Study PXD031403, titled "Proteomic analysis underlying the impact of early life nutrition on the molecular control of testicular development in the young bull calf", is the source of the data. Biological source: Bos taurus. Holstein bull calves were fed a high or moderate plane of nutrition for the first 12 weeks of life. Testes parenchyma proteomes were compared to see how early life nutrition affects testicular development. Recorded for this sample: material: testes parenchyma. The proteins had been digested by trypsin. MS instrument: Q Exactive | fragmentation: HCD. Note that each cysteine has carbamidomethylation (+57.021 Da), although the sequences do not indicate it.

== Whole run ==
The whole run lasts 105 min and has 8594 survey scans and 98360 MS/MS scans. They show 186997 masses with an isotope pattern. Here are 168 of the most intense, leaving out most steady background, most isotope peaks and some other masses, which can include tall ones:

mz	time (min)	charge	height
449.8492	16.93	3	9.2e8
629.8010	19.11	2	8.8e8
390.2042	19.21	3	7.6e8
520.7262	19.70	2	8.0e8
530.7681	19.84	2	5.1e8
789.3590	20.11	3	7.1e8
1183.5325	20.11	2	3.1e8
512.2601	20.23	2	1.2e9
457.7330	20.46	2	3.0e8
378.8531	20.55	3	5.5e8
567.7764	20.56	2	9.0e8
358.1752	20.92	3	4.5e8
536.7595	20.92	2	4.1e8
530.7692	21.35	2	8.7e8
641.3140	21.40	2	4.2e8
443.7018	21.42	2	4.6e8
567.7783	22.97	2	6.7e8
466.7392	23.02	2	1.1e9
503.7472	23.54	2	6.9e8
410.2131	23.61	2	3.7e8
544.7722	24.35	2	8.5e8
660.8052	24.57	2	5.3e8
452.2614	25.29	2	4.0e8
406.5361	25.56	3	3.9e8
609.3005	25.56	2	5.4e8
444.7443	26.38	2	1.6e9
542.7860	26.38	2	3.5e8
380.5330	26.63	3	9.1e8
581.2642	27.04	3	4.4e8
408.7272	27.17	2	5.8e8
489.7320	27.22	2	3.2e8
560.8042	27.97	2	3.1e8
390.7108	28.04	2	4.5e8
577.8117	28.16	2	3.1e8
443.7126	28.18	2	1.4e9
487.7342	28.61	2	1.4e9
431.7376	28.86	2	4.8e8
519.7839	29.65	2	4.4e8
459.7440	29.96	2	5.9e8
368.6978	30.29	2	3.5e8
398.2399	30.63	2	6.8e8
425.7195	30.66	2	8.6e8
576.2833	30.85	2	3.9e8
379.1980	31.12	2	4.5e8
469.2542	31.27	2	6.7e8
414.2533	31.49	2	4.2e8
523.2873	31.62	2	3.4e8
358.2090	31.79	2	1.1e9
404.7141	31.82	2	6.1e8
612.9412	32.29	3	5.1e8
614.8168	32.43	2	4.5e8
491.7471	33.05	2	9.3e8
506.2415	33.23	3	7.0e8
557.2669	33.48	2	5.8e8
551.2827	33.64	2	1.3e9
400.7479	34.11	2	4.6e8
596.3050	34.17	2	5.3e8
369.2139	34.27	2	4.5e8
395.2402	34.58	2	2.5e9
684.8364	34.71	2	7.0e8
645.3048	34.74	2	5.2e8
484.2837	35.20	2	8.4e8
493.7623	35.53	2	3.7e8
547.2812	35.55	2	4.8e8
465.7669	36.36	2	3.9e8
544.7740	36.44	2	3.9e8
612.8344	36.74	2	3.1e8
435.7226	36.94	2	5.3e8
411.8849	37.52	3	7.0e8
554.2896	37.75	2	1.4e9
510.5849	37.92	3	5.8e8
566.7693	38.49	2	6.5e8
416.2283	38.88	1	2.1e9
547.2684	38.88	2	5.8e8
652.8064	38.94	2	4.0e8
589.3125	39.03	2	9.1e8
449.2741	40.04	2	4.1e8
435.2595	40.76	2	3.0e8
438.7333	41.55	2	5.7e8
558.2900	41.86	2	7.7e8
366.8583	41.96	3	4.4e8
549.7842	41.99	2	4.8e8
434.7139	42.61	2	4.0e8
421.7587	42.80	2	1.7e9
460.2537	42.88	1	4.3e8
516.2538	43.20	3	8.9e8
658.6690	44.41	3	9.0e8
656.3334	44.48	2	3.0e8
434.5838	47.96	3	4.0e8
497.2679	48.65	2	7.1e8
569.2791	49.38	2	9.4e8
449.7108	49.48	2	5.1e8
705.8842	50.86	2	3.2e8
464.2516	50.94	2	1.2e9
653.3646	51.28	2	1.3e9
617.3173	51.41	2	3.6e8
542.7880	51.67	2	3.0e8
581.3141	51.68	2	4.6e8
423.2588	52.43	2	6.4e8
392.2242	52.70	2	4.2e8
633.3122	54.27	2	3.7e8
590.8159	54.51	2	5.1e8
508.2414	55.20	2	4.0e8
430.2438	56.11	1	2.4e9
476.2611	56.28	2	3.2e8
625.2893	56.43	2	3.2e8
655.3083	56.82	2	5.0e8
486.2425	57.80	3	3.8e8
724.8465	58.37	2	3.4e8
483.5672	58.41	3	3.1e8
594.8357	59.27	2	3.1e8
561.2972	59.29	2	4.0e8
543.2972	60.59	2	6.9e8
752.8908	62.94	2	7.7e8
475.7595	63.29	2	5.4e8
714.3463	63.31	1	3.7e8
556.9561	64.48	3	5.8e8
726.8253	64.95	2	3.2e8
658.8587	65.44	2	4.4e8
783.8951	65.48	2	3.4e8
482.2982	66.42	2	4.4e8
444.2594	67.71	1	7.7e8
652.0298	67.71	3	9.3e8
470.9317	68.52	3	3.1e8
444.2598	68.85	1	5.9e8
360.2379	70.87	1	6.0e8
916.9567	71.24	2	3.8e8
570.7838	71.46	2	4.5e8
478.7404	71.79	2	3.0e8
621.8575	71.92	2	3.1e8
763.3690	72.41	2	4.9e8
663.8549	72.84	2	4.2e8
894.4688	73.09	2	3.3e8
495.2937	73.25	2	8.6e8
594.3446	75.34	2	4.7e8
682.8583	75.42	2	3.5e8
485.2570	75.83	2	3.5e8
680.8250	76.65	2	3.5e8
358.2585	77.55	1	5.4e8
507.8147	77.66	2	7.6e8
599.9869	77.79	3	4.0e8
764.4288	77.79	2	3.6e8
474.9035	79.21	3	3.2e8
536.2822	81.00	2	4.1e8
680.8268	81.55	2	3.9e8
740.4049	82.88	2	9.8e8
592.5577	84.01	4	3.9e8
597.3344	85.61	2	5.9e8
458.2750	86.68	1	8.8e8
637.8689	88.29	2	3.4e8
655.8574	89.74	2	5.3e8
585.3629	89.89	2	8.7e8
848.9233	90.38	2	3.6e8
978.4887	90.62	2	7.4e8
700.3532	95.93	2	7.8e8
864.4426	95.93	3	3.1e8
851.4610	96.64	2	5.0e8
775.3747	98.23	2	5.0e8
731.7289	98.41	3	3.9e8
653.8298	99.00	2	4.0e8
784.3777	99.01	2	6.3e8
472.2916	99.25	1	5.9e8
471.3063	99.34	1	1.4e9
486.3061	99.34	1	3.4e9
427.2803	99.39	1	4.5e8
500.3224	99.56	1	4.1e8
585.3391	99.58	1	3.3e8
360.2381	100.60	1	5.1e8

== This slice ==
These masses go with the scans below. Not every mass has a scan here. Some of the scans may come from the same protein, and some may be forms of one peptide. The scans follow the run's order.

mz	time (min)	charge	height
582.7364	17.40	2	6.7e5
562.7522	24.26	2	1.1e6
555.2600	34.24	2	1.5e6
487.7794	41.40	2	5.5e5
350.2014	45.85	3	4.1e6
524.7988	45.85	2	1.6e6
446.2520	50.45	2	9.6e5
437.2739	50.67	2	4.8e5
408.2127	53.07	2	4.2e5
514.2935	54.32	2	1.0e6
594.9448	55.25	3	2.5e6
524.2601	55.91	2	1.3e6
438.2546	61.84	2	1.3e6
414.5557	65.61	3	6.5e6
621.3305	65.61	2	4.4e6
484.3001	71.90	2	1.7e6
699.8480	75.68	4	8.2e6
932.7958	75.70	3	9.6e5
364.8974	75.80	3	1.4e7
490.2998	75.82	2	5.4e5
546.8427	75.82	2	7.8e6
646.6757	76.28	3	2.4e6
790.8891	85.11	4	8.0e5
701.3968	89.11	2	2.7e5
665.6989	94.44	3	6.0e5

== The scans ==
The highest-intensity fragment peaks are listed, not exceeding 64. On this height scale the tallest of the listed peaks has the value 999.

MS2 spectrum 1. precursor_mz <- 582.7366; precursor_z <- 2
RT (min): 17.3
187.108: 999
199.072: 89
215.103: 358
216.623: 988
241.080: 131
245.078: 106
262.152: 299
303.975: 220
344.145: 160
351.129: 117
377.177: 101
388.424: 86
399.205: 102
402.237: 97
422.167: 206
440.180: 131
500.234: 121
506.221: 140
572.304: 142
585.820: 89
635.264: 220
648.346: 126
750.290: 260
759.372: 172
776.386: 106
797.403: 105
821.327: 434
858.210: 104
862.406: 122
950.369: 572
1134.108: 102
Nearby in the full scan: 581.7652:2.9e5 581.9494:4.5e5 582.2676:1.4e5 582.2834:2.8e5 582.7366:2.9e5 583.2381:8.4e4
Call: DVEADEEDSR (confident)
Source protein: Eukaryotic translation initiation factor 2 subunit 2 (EIF2S2, Q5E9D0)
Peaks accounted for: 187.108 = a2 | 215.103 = b2 | 245.078 = int DE | 262.152 = y2 | 344.145 = b3 | 377.177 = y3 | 506.221 = y4 | 635.264 = y5 | 750.290 = y6 | 821.327 = y7 | 950.369 = y8

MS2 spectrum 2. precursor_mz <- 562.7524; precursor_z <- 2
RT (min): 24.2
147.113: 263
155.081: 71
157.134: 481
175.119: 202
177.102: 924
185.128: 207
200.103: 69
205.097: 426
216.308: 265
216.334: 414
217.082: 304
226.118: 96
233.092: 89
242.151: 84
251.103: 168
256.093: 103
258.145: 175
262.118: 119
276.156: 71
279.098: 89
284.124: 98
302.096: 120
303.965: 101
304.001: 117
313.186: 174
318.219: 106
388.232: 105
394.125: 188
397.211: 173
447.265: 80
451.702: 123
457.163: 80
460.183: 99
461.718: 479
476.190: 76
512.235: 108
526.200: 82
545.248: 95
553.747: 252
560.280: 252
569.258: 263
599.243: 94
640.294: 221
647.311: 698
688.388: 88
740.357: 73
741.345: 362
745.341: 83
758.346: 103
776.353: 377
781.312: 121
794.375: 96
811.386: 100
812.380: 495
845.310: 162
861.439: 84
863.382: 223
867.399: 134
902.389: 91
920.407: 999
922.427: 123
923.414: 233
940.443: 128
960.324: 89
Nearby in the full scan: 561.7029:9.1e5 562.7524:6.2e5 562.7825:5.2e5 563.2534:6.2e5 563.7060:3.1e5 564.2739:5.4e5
Call: GFGSESGDNVR (confident)
Source protein: ATPase inhibitor, mitochondrial (ATP5IF1, P01096)
Peaks accounted for: 175.119 = y1 | 177.102 = a2 | 205.097 = b2 | 262.118 = b3 | 388.232 = y3 | 451.702 = y9-18(2+) | 460.183 = b5-18 | 553.747 = prec-18(2+) | 560.280 = y5 | 647.311 = y6 | 758.346 = y7-18 | 776.353 = y7 | 863.382 = y8 | 902.389 = y9-18 | 920.407 = y9

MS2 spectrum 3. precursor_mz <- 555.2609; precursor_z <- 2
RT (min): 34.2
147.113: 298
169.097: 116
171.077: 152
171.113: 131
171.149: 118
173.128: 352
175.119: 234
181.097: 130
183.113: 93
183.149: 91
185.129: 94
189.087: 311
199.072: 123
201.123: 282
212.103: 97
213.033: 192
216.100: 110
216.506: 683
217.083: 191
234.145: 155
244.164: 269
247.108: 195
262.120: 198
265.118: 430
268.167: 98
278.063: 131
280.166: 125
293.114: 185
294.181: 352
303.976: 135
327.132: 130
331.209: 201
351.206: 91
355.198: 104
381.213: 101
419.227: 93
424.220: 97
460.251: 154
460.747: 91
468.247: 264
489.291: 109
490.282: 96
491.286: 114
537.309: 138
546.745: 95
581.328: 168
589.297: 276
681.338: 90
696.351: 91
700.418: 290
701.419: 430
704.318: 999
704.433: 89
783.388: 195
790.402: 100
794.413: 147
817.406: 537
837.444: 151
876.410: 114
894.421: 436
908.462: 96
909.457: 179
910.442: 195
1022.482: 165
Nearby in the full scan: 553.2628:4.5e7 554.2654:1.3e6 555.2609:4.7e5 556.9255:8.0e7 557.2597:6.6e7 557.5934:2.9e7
Call: EYIDEEGVR (confident)
Source protein: Sin3A associated protein 130 (SAP130, A0AAA9S7V4)
Peaks accounted for: 175.119 = y1 | 265.118 = a2 | 293.114 = b2 | 331.209 = y3 | 460.251 = y4 | 546.745 = prec-17(2+) | 589.297 = y5 | 704.318 = y6 | 817.406 = y7

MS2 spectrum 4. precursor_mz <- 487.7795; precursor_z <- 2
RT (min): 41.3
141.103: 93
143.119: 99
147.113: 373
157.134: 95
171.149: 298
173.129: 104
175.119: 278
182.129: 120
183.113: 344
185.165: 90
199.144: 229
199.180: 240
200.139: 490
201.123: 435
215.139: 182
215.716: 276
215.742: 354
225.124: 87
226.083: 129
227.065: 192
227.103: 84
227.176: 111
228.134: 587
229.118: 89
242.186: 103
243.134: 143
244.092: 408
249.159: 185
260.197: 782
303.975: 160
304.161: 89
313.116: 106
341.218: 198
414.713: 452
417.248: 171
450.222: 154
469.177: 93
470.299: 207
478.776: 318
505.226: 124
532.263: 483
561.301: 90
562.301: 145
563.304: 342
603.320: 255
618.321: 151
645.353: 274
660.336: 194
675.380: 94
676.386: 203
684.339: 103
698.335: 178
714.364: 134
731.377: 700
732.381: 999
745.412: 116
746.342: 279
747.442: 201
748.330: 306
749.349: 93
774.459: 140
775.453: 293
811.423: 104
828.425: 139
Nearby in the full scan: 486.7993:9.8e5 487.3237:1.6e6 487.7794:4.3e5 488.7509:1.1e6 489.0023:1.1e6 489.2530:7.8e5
Call: QVALLTSDK (confident)
Source protein: Origin recognition complex subunit 3 (ORC3, Q32PJ3)
Peaks accounted for: 147.113 = y1 | 200.139 = a2 | 228.134 = b2 | 450.222 = y4 | 478.776 = prec-18(2+) | 563.304 = y5 | 676.386 = y6 | 811.423 = b8-17

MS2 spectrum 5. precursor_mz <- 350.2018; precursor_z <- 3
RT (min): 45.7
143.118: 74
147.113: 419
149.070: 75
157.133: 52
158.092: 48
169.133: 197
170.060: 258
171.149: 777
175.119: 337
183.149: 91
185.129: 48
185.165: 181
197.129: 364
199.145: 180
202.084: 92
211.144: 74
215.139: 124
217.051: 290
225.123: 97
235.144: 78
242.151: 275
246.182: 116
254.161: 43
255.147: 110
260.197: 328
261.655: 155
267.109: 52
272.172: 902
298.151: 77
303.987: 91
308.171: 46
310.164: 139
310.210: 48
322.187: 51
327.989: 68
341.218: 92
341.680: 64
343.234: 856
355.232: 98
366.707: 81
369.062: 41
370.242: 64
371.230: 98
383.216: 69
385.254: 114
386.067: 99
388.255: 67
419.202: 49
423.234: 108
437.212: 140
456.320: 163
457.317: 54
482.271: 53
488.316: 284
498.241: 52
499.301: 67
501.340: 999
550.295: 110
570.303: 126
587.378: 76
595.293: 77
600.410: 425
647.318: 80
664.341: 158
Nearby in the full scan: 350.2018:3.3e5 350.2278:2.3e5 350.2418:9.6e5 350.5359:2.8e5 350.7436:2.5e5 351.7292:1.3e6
Call: GIHELNLPR (confident)
Source protein: Serpin A3-8 (SERPINA3-8, A6QPQ2)
Peaks accounted for: 143.118 = a2 | 158.092 = y1-17 | 175.119 = y1 | 254.161 = y2-18 | 255.147 = y2-17 | 272.172 = y2 | 308.171 = b3 | 341.218 = int LNL | 385.254 = y3 | 419.202 = b4-18 | 437.212 = b4 | 482.271 = y4-17 | 499.301 = y4 | 550.295 = b5 | 647.318 = b6-17 | 664.341 = b6

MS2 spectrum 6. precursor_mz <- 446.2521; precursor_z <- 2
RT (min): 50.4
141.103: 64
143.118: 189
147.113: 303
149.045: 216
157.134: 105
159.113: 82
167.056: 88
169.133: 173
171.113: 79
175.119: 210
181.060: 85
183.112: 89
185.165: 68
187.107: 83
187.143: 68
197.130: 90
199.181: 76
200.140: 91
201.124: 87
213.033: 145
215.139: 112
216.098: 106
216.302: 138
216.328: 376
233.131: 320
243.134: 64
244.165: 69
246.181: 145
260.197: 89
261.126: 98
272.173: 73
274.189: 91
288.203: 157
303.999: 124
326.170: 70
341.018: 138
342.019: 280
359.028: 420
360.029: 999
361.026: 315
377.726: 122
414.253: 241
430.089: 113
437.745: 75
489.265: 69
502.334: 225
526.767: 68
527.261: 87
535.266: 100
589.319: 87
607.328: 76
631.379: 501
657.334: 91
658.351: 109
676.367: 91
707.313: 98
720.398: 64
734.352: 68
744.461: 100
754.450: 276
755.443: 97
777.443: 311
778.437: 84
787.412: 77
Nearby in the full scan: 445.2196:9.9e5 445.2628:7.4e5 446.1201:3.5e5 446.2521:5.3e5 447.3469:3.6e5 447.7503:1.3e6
Call: M(+15.99)LETILR (probable)
Source protein: CCR4-NOT transcription complex subunit 3 (CNOT3, E1BCS1)
Peaks accounted for: 175.119 = y1 | 197.130 = b2-64 | 233.131 = a2 | 261.126 = b2 | 288.203 = y2 | 326.170 = b3-64 | 414.253 = prec-64(2+) | 502.334 = y4 | 631.379 = y5 | 744.461 = y6

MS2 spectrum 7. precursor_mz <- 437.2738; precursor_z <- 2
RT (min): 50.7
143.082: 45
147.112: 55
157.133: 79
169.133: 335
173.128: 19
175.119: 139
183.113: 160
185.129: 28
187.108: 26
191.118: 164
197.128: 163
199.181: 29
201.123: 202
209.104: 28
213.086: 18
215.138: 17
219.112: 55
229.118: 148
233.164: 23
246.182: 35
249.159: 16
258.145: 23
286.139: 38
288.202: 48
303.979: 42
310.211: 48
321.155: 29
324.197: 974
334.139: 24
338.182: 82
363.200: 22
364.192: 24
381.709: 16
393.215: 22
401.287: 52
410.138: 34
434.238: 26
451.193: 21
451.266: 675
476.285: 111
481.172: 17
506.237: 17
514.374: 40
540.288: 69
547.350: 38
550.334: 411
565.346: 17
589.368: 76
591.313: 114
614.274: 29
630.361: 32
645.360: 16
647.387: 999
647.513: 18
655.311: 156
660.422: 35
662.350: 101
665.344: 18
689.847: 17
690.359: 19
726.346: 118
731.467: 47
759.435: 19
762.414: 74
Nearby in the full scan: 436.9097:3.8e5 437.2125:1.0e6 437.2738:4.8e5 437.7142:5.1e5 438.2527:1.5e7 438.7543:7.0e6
Call: AAALSVLTK (probable)
Source protein: Cyclin-D1-binding protein 1 (CCNDBP1, Q2KIZ9)
Peaks accounted for: 143.082 = b2 | 147.112 = y1 | 547.350 = y5 | 660.422 = y6 | 731.467 = y7
Likely also present: FADFM(+15.99)VK/2 at m/z 437.21, with 219.112 = b2 | 246.182 = y2 | 334.139 = b3 | 393.215 = y3 | 540.288 = y4 | 655.311 = y5 | 726.346 = y6

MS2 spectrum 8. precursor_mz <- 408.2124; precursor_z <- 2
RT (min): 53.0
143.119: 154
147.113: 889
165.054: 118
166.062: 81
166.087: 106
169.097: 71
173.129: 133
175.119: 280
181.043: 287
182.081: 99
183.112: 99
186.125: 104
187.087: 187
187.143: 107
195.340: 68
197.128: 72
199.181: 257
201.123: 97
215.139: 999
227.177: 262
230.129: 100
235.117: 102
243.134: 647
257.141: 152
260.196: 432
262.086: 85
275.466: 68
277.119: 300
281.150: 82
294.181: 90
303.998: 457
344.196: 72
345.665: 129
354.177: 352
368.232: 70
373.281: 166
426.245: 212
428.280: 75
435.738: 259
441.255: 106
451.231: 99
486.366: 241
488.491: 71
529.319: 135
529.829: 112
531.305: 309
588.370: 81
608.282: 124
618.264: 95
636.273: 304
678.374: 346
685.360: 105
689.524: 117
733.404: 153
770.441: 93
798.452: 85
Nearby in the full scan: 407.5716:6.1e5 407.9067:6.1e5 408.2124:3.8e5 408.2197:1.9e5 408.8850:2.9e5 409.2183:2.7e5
Call: no reliable match

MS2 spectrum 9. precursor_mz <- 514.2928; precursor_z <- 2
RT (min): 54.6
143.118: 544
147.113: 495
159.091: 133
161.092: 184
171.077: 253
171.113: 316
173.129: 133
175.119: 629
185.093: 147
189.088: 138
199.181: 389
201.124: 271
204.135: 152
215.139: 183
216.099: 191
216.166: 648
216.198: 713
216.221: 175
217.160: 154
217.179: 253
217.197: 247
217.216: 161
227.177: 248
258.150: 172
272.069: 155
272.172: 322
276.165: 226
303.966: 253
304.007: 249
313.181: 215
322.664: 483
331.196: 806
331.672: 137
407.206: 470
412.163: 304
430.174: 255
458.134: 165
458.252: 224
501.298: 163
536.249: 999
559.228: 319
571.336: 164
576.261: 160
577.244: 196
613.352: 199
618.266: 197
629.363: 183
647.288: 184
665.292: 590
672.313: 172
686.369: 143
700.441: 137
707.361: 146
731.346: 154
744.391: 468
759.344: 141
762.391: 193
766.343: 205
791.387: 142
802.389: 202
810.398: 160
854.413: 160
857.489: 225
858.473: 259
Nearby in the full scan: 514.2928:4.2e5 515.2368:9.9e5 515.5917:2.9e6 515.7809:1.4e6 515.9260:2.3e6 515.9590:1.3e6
Call: GLLDQGIPSK (confident)
Source protein: Tyrosine-protein phosphatase non-receptor type 13 (Q28006)
Peaks accounted for: 143.118 = a2 | 147.113 = y1 | 171.113 = b2 | 331.196 = y3 | 629.363 = y6 | 744.391 = y7
Likely also present: EYHFISTEEMTR/3 at m/z 514.90, with 175.119 = y1 | 276.165 = y2 | 407.206 = y3 | 430.174 = b3 | 536.249 = y4 | 577.244 = b4 | 665.292 = y5 | 766.343 = y6

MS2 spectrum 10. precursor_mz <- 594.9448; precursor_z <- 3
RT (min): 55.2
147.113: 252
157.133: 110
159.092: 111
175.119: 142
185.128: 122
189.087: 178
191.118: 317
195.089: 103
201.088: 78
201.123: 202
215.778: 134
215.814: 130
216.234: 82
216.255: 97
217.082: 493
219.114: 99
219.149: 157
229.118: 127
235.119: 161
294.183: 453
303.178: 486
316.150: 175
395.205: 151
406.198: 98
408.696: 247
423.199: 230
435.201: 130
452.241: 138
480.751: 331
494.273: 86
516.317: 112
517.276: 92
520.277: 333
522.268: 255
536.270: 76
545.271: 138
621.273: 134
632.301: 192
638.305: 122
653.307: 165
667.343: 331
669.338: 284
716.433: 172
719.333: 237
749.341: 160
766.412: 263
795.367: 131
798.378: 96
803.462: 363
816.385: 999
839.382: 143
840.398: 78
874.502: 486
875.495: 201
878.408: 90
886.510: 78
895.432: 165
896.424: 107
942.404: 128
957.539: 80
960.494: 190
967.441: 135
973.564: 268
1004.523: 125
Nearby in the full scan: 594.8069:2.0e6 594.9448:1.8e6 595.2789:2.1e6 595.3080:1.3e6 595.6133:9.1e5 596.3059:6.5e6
Call: AFPHAEWQPSDVDQR (confident)
Source protein: Methyltransferase-like 26 (METTL26, Q32KX8)
Peaks accounted for: 159.092 = imm(W) | 175.119 = y1 | 191.118 = a2 | 219.114 = b2 | 303.178 = y2 | 408.696 = y7(2+) | 435.201 = int PHAE | 517.276 = y4 | 621.273 = y10-18(2+) | 632.301 = y5 | 653.307 = b6 | 719.333 = y6 | 749.341 = int PHAEWQ | 798.378 = y7-18 | 816.385 = y7 | 839.382 = b7 | 967.441 = b8

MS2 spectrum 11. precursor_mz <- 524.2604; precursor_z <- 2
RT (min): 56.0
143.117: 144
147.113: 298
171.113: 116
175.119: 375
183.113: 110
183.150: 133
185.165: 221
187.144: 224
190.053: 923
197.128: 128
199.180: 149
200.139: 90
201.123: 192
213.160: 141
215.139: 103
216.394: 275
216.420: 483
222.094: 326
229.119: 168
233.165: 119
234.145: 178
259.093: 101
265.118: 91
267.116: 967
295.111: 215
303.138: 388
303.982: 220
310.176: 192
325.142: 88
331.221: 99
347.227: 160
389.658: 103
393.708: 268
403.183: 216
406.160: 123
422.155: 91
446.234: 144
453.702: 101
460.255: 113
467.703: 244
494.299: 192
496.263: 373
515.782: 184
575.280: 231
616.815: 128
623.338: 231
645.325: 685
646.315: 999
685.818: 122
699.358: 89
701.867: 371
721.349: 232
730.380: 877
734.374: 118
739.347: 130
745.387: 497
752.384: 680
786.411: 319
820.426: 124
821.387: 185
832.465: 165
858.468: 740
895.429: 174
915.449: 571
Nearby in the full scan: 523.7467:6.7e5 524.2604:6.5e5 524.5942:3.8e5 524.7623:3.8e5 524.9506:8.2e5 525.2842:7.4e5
Call: (+42.01)-M(+15.99)LVAEAAER (confident)
Source protein: Methyltransferase-like 26 (METTL26, Q32KX8)
Peaks accounted for: 175.119 = y1 | 190.053 = b1 | 303.138 = b2 | 446.234 = y4 | 575.280 = y5 | 646.315 = y6 | 745.387 = y7 | 858.468 = y8
Likely also present: MYEEFLSK/2 at m/z 523.75, with 147.113 = y1 | 234.145 = y2 | 295.111 = b2 | 347.227 = y3 | 494.299 = y4 | 623.338 = y5 | 752.384 = y6 | 915.449 = y7

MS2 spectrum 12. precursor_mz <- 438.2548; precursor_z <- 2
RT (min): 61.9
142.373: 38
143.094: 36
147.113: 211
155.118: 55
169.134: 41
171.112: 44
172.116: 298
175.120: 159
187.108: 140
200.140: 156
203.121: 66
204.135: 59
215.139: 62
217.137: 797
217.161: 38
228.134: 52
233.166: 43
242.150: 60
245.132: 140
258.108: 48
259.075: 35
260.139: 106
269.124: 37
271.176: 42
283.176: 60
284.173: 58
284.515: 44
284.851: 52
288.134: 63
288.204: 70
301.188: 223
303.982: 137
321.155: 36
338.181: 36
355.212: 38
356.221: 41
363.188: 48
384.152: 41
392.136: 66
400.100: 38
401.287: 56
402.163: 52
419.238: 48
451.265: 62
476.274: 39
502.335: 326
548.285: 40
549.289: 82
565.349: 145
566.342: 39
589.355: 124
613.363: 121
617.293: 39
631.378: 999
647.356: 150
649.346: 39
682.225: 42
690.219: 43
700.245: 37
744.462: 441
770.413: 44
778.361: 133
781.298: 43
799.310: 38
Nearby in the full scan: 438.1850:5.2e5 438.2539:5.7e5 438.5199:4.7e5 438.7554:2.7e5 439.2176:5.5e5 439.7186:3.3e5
Relative to scan 6, this peptide measures about 15.99 Da lighter. Shared peaks include scan 6's y1, y2, y4, y5 and y6. Shifted by that mass: that scan's b2 to 245.132.
Call: MLETILR (probable)
Source protein: CCR4-NOT transcription complex subunit 3 (CNOT3, E1BCS1)
Peaks accounted for: 175.120 = y1 | 215.139 = int TI | 217.137 = a2 | 245.132 = b2 | 271.176 = y2-17 | 288.204 = y2 | 401.287 = y3 | 502.335 = y4 | 613.363 = y5-18 | 631.378 = y5 | 744.462 = y6

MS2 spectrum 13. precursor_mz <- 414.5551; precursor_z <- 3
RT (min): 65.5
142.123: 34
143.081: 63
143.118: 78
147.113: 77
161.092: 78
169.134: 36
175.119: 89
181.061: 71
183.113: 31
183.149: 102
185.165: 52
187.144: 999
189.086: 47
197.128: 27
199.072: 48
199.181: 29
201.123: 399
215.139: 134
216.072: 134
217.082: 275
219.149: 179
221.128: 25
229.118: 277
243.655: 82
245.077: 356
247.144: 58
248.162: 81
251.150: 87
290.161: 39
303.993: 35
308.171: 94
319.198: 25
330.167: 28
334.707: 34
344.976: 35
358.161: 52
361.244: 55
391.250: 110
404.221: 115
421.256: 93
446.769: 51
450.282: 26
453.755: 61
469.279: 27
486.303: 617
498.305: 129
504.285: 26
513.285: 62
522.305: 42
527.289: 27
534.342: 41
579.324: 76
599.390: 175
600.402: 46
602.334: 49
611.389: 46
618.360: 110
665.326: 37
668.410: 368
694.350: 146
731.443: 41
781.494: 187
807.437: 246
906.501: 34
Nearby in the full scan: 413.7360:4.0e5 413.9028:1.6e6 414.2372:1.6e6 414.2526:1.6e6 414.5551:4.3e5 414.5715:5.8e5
Call: STFVLDEFKR (probable)
Source protein: Elongation factor 1-gamma (EEF1G, Q3SZV3)
Peaks accounted for: 161.092 = a2 | 175.119 = y1 | 189.086 = b2 | 290.161 = y4(2+) | 404.221 = y6(2+) | 450.282 = y3 | 453.755 = y7(2+) | 527.289 = y8(2+) | 579.324 = y4 | 694.350 = y5 | 807.437 = y6 | 906.501 = y7

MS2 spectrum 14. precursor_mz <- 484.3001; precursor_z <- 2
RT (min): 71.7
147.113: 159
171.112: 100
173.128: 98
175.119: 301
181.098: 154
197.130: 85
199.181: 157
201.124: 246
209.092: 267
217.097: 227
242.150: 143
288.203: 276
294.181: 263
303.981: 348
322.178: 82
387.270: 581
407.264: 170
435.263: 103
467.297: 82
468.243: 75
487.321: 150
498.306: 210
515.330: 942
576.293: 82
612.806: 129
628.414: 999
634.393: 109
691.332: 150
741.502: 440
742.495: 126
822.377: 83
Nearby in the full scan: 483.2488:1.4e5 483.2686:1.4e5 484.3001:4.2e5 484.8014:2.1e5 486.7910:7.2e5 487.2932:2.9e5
Call: EPILQVLR (confident)
Source protein: Methyltransferase-like 26 (METTL26, Q32KX8)
Peaks accounted for: 175.119 = y1 | 209.092 = b2-18 | 242.150 = int LQ | 288.203 = y2 | 322.178 = b3-18 | 387.270 = y3 | 435.263 = b4-18 | 498.306 = y4-17 | 515.330 = y4 | 628.414 = y5 | 741.502 = y6

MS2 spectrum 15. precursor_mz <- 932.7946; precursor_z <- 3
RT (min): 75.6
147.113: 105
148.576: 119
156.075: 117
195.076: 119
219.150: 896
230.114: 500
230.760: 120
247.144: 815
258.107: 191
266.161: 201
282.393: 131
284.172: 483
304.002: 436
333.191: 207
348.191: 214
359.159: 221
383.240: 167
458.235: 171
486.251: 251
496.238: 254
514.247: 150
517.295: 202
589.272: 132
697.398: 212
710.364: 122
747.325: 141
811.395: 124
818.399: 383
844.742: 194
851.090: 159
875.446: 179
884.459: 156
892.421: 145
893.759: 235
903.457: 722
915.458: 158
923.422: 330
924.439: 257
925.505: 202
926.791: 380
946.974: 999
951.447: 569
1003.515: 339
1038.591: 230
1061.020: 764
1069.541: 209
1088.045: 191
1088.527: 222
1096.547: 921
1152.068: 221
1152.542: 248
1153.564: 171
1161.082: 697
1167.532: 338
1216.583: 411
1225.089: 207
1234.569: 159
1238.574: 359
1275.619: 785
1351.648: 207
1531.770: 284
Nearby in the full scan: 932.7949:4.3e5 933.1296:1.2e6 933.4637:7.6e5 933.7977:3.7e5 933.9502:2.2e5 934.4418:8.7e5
Call: VFTQEADLSGITDDHELEVSQVVHK (confident)
Source protein: Serpin A3-8 (SERPINA3-8, A6QPQ2)
Peaks accounted for: 147.113 = y1 | 219.150 = a2 | 230.114 = int TQ | 247.144 = b2 | 258.107 = int QE | 266.161 = y2-18 | 284.172 = y2 | 348.191 = b3 | 383.240 = y3 | 458.235 = b4-18 | 697.398 = y6 | 710.364 = y12(2+) | 818.399 = y14(2+) | 903.457 = y16(2+) | 925.505 = y8 | 926.791 = prec-18(3+) | 946.974 = y17(2+) | 1003.515 = y18(2+) | 1038.591 = y9 | 1061.020 = y19(2+) | 1088.045 = y20-17(2+) | 1096.547 = y20(2+) | 1152.068 = y21-18(2+) | 1152.542 = y21-17(2+) | 1161.082 = y21(2+) | 1216.583 = y22-17(2+) | 1225.089 = y22(2+) | 1275.619 = y23(2+)

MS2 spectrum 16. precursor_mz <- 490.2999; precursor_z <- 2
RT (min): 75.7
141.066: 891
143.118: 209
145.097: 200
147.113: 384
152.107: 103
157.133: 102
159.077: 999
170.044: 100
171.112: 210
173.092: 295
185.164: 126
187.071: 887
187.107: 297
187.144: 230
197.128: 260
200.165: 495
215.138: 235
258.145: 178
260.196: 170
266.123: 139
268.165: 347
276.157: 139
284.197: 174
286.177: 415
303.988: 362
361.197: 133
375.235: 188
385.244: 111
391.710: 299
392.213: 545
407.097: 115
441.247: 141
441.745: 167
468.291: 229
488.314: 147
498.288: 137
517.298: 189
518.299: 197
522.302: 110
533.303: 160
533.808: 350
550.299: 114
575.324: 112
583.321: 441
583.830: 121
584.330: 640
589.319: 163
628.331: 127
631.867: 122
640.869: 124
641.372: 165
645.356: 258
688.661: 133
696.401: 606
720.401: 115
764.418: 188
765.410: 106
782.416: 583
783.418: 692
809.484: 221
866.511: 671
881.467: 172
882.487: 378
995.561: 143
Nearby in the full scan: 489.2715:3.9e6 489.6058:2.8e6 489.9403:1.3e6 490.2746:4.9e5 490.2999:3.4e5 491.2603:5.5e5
Call: LGLLDAHLK (confident)
Source protein: Elongation factor 1-gamma (EEF1G, Q3SZV3)
Peaks accounted for: 143.118 = a2 | 147.113 = y1 | 171.112 = b2 | 260.196 = y2 | 284.197 = b3 | 468.291 = y4 | 583.321 = y5 | 696.401 = y6 | 720.401 = b7 | 809.484 = y7 | 866.511 = y8

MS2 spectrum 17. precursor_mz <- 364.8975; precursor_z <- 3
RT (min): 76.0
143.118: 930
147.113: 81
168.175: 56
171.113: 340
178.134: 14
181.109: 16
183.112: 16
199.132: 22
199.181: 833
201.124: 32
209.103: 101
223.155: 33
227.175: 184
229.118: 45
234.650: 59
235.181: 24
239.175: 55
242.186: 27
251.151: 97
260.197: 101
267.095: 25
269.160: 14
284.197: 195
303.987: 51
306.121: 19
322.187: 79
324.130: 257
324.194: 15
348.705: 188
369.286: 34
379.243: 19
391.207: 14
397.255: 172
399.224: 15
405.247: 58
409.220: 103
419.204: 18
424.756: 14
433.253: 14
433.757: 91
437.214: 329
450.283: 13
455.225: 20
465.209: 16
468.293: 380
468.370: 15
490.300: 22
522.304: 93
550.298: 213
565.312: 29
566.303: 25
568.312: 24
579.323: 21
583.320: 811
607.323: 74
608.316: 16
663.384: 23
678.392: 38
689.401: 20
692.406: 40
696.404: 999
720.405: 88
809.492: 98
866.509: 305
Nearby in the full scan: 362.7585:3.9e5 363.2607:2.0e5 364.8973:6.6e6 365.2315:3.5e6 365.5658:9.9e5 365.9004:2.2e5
Compared with scan 16, this peptide measures about 113.09 Da heavier. The two peak together, so the shorter may have broken off the longer in the ion source. Recurring here: that scan's y1, y2, y4, y5, y6, y7 and y8. Shifted by that mass: scan 16's b2 to 284.197 (b3 here).
Call: ILGLLDAHLK (confident)
Source protein: Elongation factor 1-gamma (EEF1G, Q3SZV3)
Peaks accounted for: 143.118 = int LG-28 | 147.113 = y1 | 171.113 = int LG | 181.109 = int AH-28 | 199.132 = y3(2+) | 199.181 = a2 | 201.124 = int LD-28 | 209.103 = int AH | 223.155 = int HL-28 | 227.175 = b2 | 229.118 = int LD | 234.650 = y4(2+) | 242.186 = y2-18 | 251.151 = int HL | 260.197 = y2 | 284.197 = b3 | 322.187 = int AHL | 324.130 = int DAH | 348.705 = y6(2+) | 379.243 = y3-18 | 397.255 = y3 | 399.224 = int GLLD | 405.247 = y7(2+) | 424.756 = y8-18(2+) | 433.757 = y8(2+) | 437.214 = int LDAH | 450.283 = y4-18 | 468.293 = y4 | 490.300 = y9(2+) | 565.312 = y5-18 | 583.320 = y5 | 678.392 = y6-18 | 696.404 = y6 | 809.492 = y7 | 866.509 = y8

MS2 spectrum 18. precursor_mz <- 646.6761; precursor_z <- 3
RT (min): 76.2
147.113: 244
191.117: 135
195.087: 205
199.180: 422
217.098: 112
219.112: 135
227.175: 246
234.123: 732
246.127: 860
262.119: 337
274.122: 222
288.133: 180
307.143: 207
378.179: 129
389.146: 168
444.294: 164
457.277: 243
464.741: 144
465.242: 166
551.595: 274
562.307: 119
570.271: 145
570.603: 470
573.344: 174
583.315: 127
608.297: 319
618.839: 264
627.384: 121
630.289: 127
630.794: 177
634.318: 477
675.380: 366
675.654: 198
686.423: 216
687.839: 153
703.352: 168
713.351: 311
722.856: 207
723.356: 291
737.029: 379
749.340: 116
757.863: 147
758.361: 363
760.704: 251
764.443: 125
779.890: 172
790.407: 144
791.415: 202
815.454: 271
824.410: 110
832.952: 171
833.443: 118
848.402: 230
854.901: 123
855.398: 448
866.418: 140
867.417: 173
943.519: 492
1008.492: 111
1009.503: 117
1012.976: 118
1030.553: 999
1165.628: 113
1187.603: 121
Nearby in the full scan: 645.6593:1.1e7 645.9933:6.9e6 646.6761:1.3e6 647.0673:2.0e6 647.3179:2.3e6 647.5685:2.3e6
Call: CLDSILATTQAHGLPNVK (confident)
Source protein: Methyltransferase-like 26 (METTL26, Q32KX8)
Peaks accounted for: 147.113 = y1 | 246.127 = a2 | 274.122 = b2 | 389.146 = b3 | 457.277 = y4 | 583.315 = y11(2+) | 618.839 = y12(2+) | 627.384 = y6 | 675.380 = y13(2+) | 764.443 = y7 | 832.952 = y16(2+) | 1165.628 = y11

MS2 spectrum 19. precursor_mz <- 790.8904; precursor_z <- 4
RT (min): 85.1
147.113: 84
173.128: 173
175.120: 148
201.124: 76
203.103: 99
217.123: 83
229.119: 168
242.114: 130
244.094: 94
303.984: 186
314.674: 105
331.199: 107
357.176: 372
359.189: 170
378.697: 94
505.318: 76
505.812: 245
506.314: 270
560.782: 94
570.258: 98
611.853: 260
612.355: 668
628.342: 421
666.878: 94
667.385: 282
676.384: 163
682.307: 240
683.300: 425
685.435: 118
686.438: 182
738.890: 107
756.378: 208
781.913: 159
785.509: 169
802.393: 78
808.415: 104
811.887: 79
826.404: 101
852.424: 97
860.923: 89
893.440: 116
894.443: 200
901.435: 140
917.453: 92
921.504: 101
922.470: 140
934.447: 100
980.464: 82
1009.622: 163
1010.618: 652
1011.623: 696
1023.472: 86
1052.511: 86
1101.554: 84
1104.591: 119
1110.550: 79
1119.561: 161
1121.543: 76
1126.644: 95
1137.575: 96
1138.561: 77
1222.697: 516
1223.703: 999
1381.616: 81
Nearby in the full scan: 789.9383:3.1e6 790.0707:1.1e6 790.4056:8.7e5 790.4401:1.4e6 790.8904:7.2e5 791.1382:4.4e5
Call: TTGVVLDSGDGVTHAVPVYEGFAMPHSIM(+15.99)R selected as M+1 (unlikely); alternatively TTGVVLDSGDGVTHAVPVYEGFAMP(+15.99)HSIMR selected as M+1 (unlikely)
Too few site-determining ions to place the modification firmly.
Source protein: Beta-centractin (ACTR1B, A4IFE3), if the peptide is right
Peaks accounted for, assuming the first: 175.120 = y1 | 203.103 = b2 | 242.114 = b3-18 | 331.199 = a4 | 359.189 = b4 | 378.697 = y6(2+) | 756.378 = y6 | 901.435 = y25(3+) | 934.447 = y26(3+) | 1101.554 = b12

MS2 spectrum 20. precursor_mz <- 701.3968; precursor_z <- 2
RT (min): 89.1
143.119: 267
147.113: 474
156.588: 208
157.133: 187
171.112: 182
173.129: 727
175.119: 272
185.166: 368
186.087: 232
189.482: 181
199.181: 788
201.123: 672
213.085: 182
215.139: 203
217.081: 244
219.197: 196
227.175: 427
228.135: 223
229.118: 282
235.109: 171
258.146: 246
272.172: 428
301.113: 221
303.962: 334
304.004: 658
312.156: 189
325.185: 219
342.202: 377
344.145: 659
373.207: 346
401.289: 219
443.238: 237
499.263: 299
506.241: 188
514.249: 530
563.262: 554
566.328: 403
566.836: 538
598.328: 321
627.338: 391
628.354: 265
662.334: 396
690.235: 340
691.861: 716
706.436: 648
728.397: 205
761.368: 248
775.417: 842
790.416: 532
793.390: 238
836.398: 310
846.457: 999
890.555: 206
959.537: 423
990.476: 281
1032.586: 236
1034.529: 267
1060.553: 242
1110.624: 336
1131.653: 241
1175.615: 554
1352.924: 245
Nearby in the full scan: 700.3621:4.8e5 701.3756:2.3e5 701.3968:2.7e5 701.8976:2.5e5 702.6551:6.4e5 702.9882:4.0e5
Call: LIDTIASEIGELK (confident)
Source protein: Ras and Rab interactor 2 (RIN2, A0A3Q1LLU2)
Peaks accounted for: 147.113 = y1 | 199.181 = a2 | 227.175 = b2 | 342.202 = b3 | 373.207 = int TIAS | 775.417 = y7 | 846.457 = y8 | 959.537 = y9 | 1175.615 = y11

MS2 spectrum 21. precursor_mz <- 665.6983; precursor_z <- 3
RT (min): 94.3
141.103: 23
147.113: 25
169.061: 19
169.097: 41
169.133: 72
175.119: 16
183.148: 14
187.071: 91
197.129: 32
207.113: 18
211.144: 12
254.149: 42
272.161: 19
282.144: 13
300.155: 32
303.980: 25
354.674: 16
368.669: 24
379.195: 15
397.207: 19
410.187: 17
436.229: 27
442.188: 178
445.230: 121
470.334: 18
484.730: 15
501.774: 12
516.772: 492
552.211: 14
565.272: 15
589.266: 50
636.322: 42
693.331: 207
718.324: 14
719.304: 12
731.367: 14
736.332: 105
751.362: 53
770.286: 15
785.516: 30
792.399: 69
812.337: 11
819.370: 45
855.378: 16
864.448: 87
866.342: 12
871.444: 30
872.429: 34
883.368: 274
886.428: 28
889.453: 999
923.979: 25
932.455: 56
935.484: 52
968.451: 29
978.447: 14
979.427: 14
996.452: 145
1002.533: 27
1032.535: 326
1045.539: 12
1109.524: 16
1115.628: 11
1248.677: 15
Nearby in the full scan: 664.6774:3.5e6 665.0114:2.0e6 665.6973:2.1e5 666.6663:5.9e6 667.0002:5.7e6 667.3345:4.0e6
Call: EHPFLTNEELTTLPIIK (probable)
Source protein: Tyrosine-protein phosphatase non-receptor type 13 (Q28006)
Peaks accounted for: 147.113 = y1 | 470.334 = y4 | 484.730 = b8(2+) | 785.516 = y7 | 968.451 = b8
Likely also present: LAM(+15.99)QEFM(+15.99)ILPVGAENFR/3 at m/z 666.67, with 175.119 = y1 | 436.229 = y3 | 565.272 = y4 | 589.266 = b5 | 693.331 = y6 | 736.332 = b6 | 792.399 = y7 | 883.368 = b7 | 889.453 = y8 | 996.452 = b8 | 1115.628 = y10

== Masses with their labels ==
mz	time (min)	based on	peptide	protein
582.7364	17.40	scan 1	DVEADEEDSR	EIF2S2
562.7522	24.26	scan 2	GFGSESGDNVR	ATP5IF1
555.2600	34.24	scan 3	EYIDEEGVR	SAP130
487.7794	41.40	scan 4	QVALLTSDK	ORC3
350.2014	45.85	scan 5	GIHELNLPR	SERPINA3-8
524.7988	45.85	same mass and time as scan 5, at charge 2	GIHELNLPR	SERPINA3-8
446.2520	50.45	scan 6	M(+15.99)LETILR	CNOT3
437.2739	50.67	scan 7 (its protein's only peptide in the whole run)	AAALSVLTK	CCNDBP1 (rests on one peptide)
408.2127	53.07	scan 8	no label	-
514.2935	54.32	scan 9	GLLDQGIPSK	Tyrosine-protein phosphatase non-receptor type 13 (Q28006)
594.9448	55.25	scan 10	AFPHAEWQPSDVDQR	METTL26
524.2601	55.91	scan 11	(+42.01)-M(+15.99)LVAEAAER	METTL26
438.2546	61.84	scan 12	MLETILR	CNOT3
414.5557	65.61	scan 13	STFVLDEFKR	EEF1G
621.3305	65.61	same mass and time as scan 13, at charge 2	STFVLDEFKR	EEF1G
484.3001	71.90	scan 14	EPILQVLR	METTL26
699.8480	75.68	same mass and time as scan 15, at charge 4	VFTQEADLSGITDDHELEVSQVVHK	SERPINA3-8
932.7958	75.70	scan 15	VFTQEADLSGITDDHELEVSQVVHK	SERPINA3-8
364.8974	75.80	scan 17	ILGLLDAHLK	EEF1G
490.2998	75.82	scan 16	LGLLDAHLK	EEF1G
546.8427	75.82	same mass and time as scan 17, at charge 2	ILGLLDAHLK	EEF1G
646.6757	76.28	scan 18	CLDSILATTQAHGLPNVK	METTL26
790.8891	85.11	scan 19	TTGVVLDSGDGVTHAVPVYEGFAMPHSIM(+15.99)R selected as M+1 (only a guess)	ACTR1B, if the peptide is right
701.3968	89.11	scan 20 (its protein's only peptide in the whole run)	LIDTIASEIGELK	RIN2 (rests on one peptide)
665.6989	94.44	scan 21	EHPFLTNEELTTLPIIK	Tyrosine-protein phosphatase non-receptor type 13 (Q28006)

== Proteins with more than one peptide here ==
- Scans 5 and 15: 2 peptides of Serpin A3-8 (SERPINA3-8, A6QPQ2). These scans cover residues 304-312 and 333-357 of its 418 residues.
- Scans 9 and 21: 2 peptides of Tyrosine-protein phosphatase non-receptor type 13 (Q28006). These scans cover residues 2168-2184 and 2205-2214 of its 2484 residues.
- Scans 10, 11, 14 and 18: 4 peptides of Methyltransferase-like 26 (METTL26, Q32KX8). These scans cover residues 1-9, 12-19 and 48-80 of its 204 residues.
- Scans 13, 16 and 17: 3 peptides of Elongation factor 1-gamma (EEF1G, Q3SZV3). These scans cover residues 138-147 and 289-298 of its 440 residues.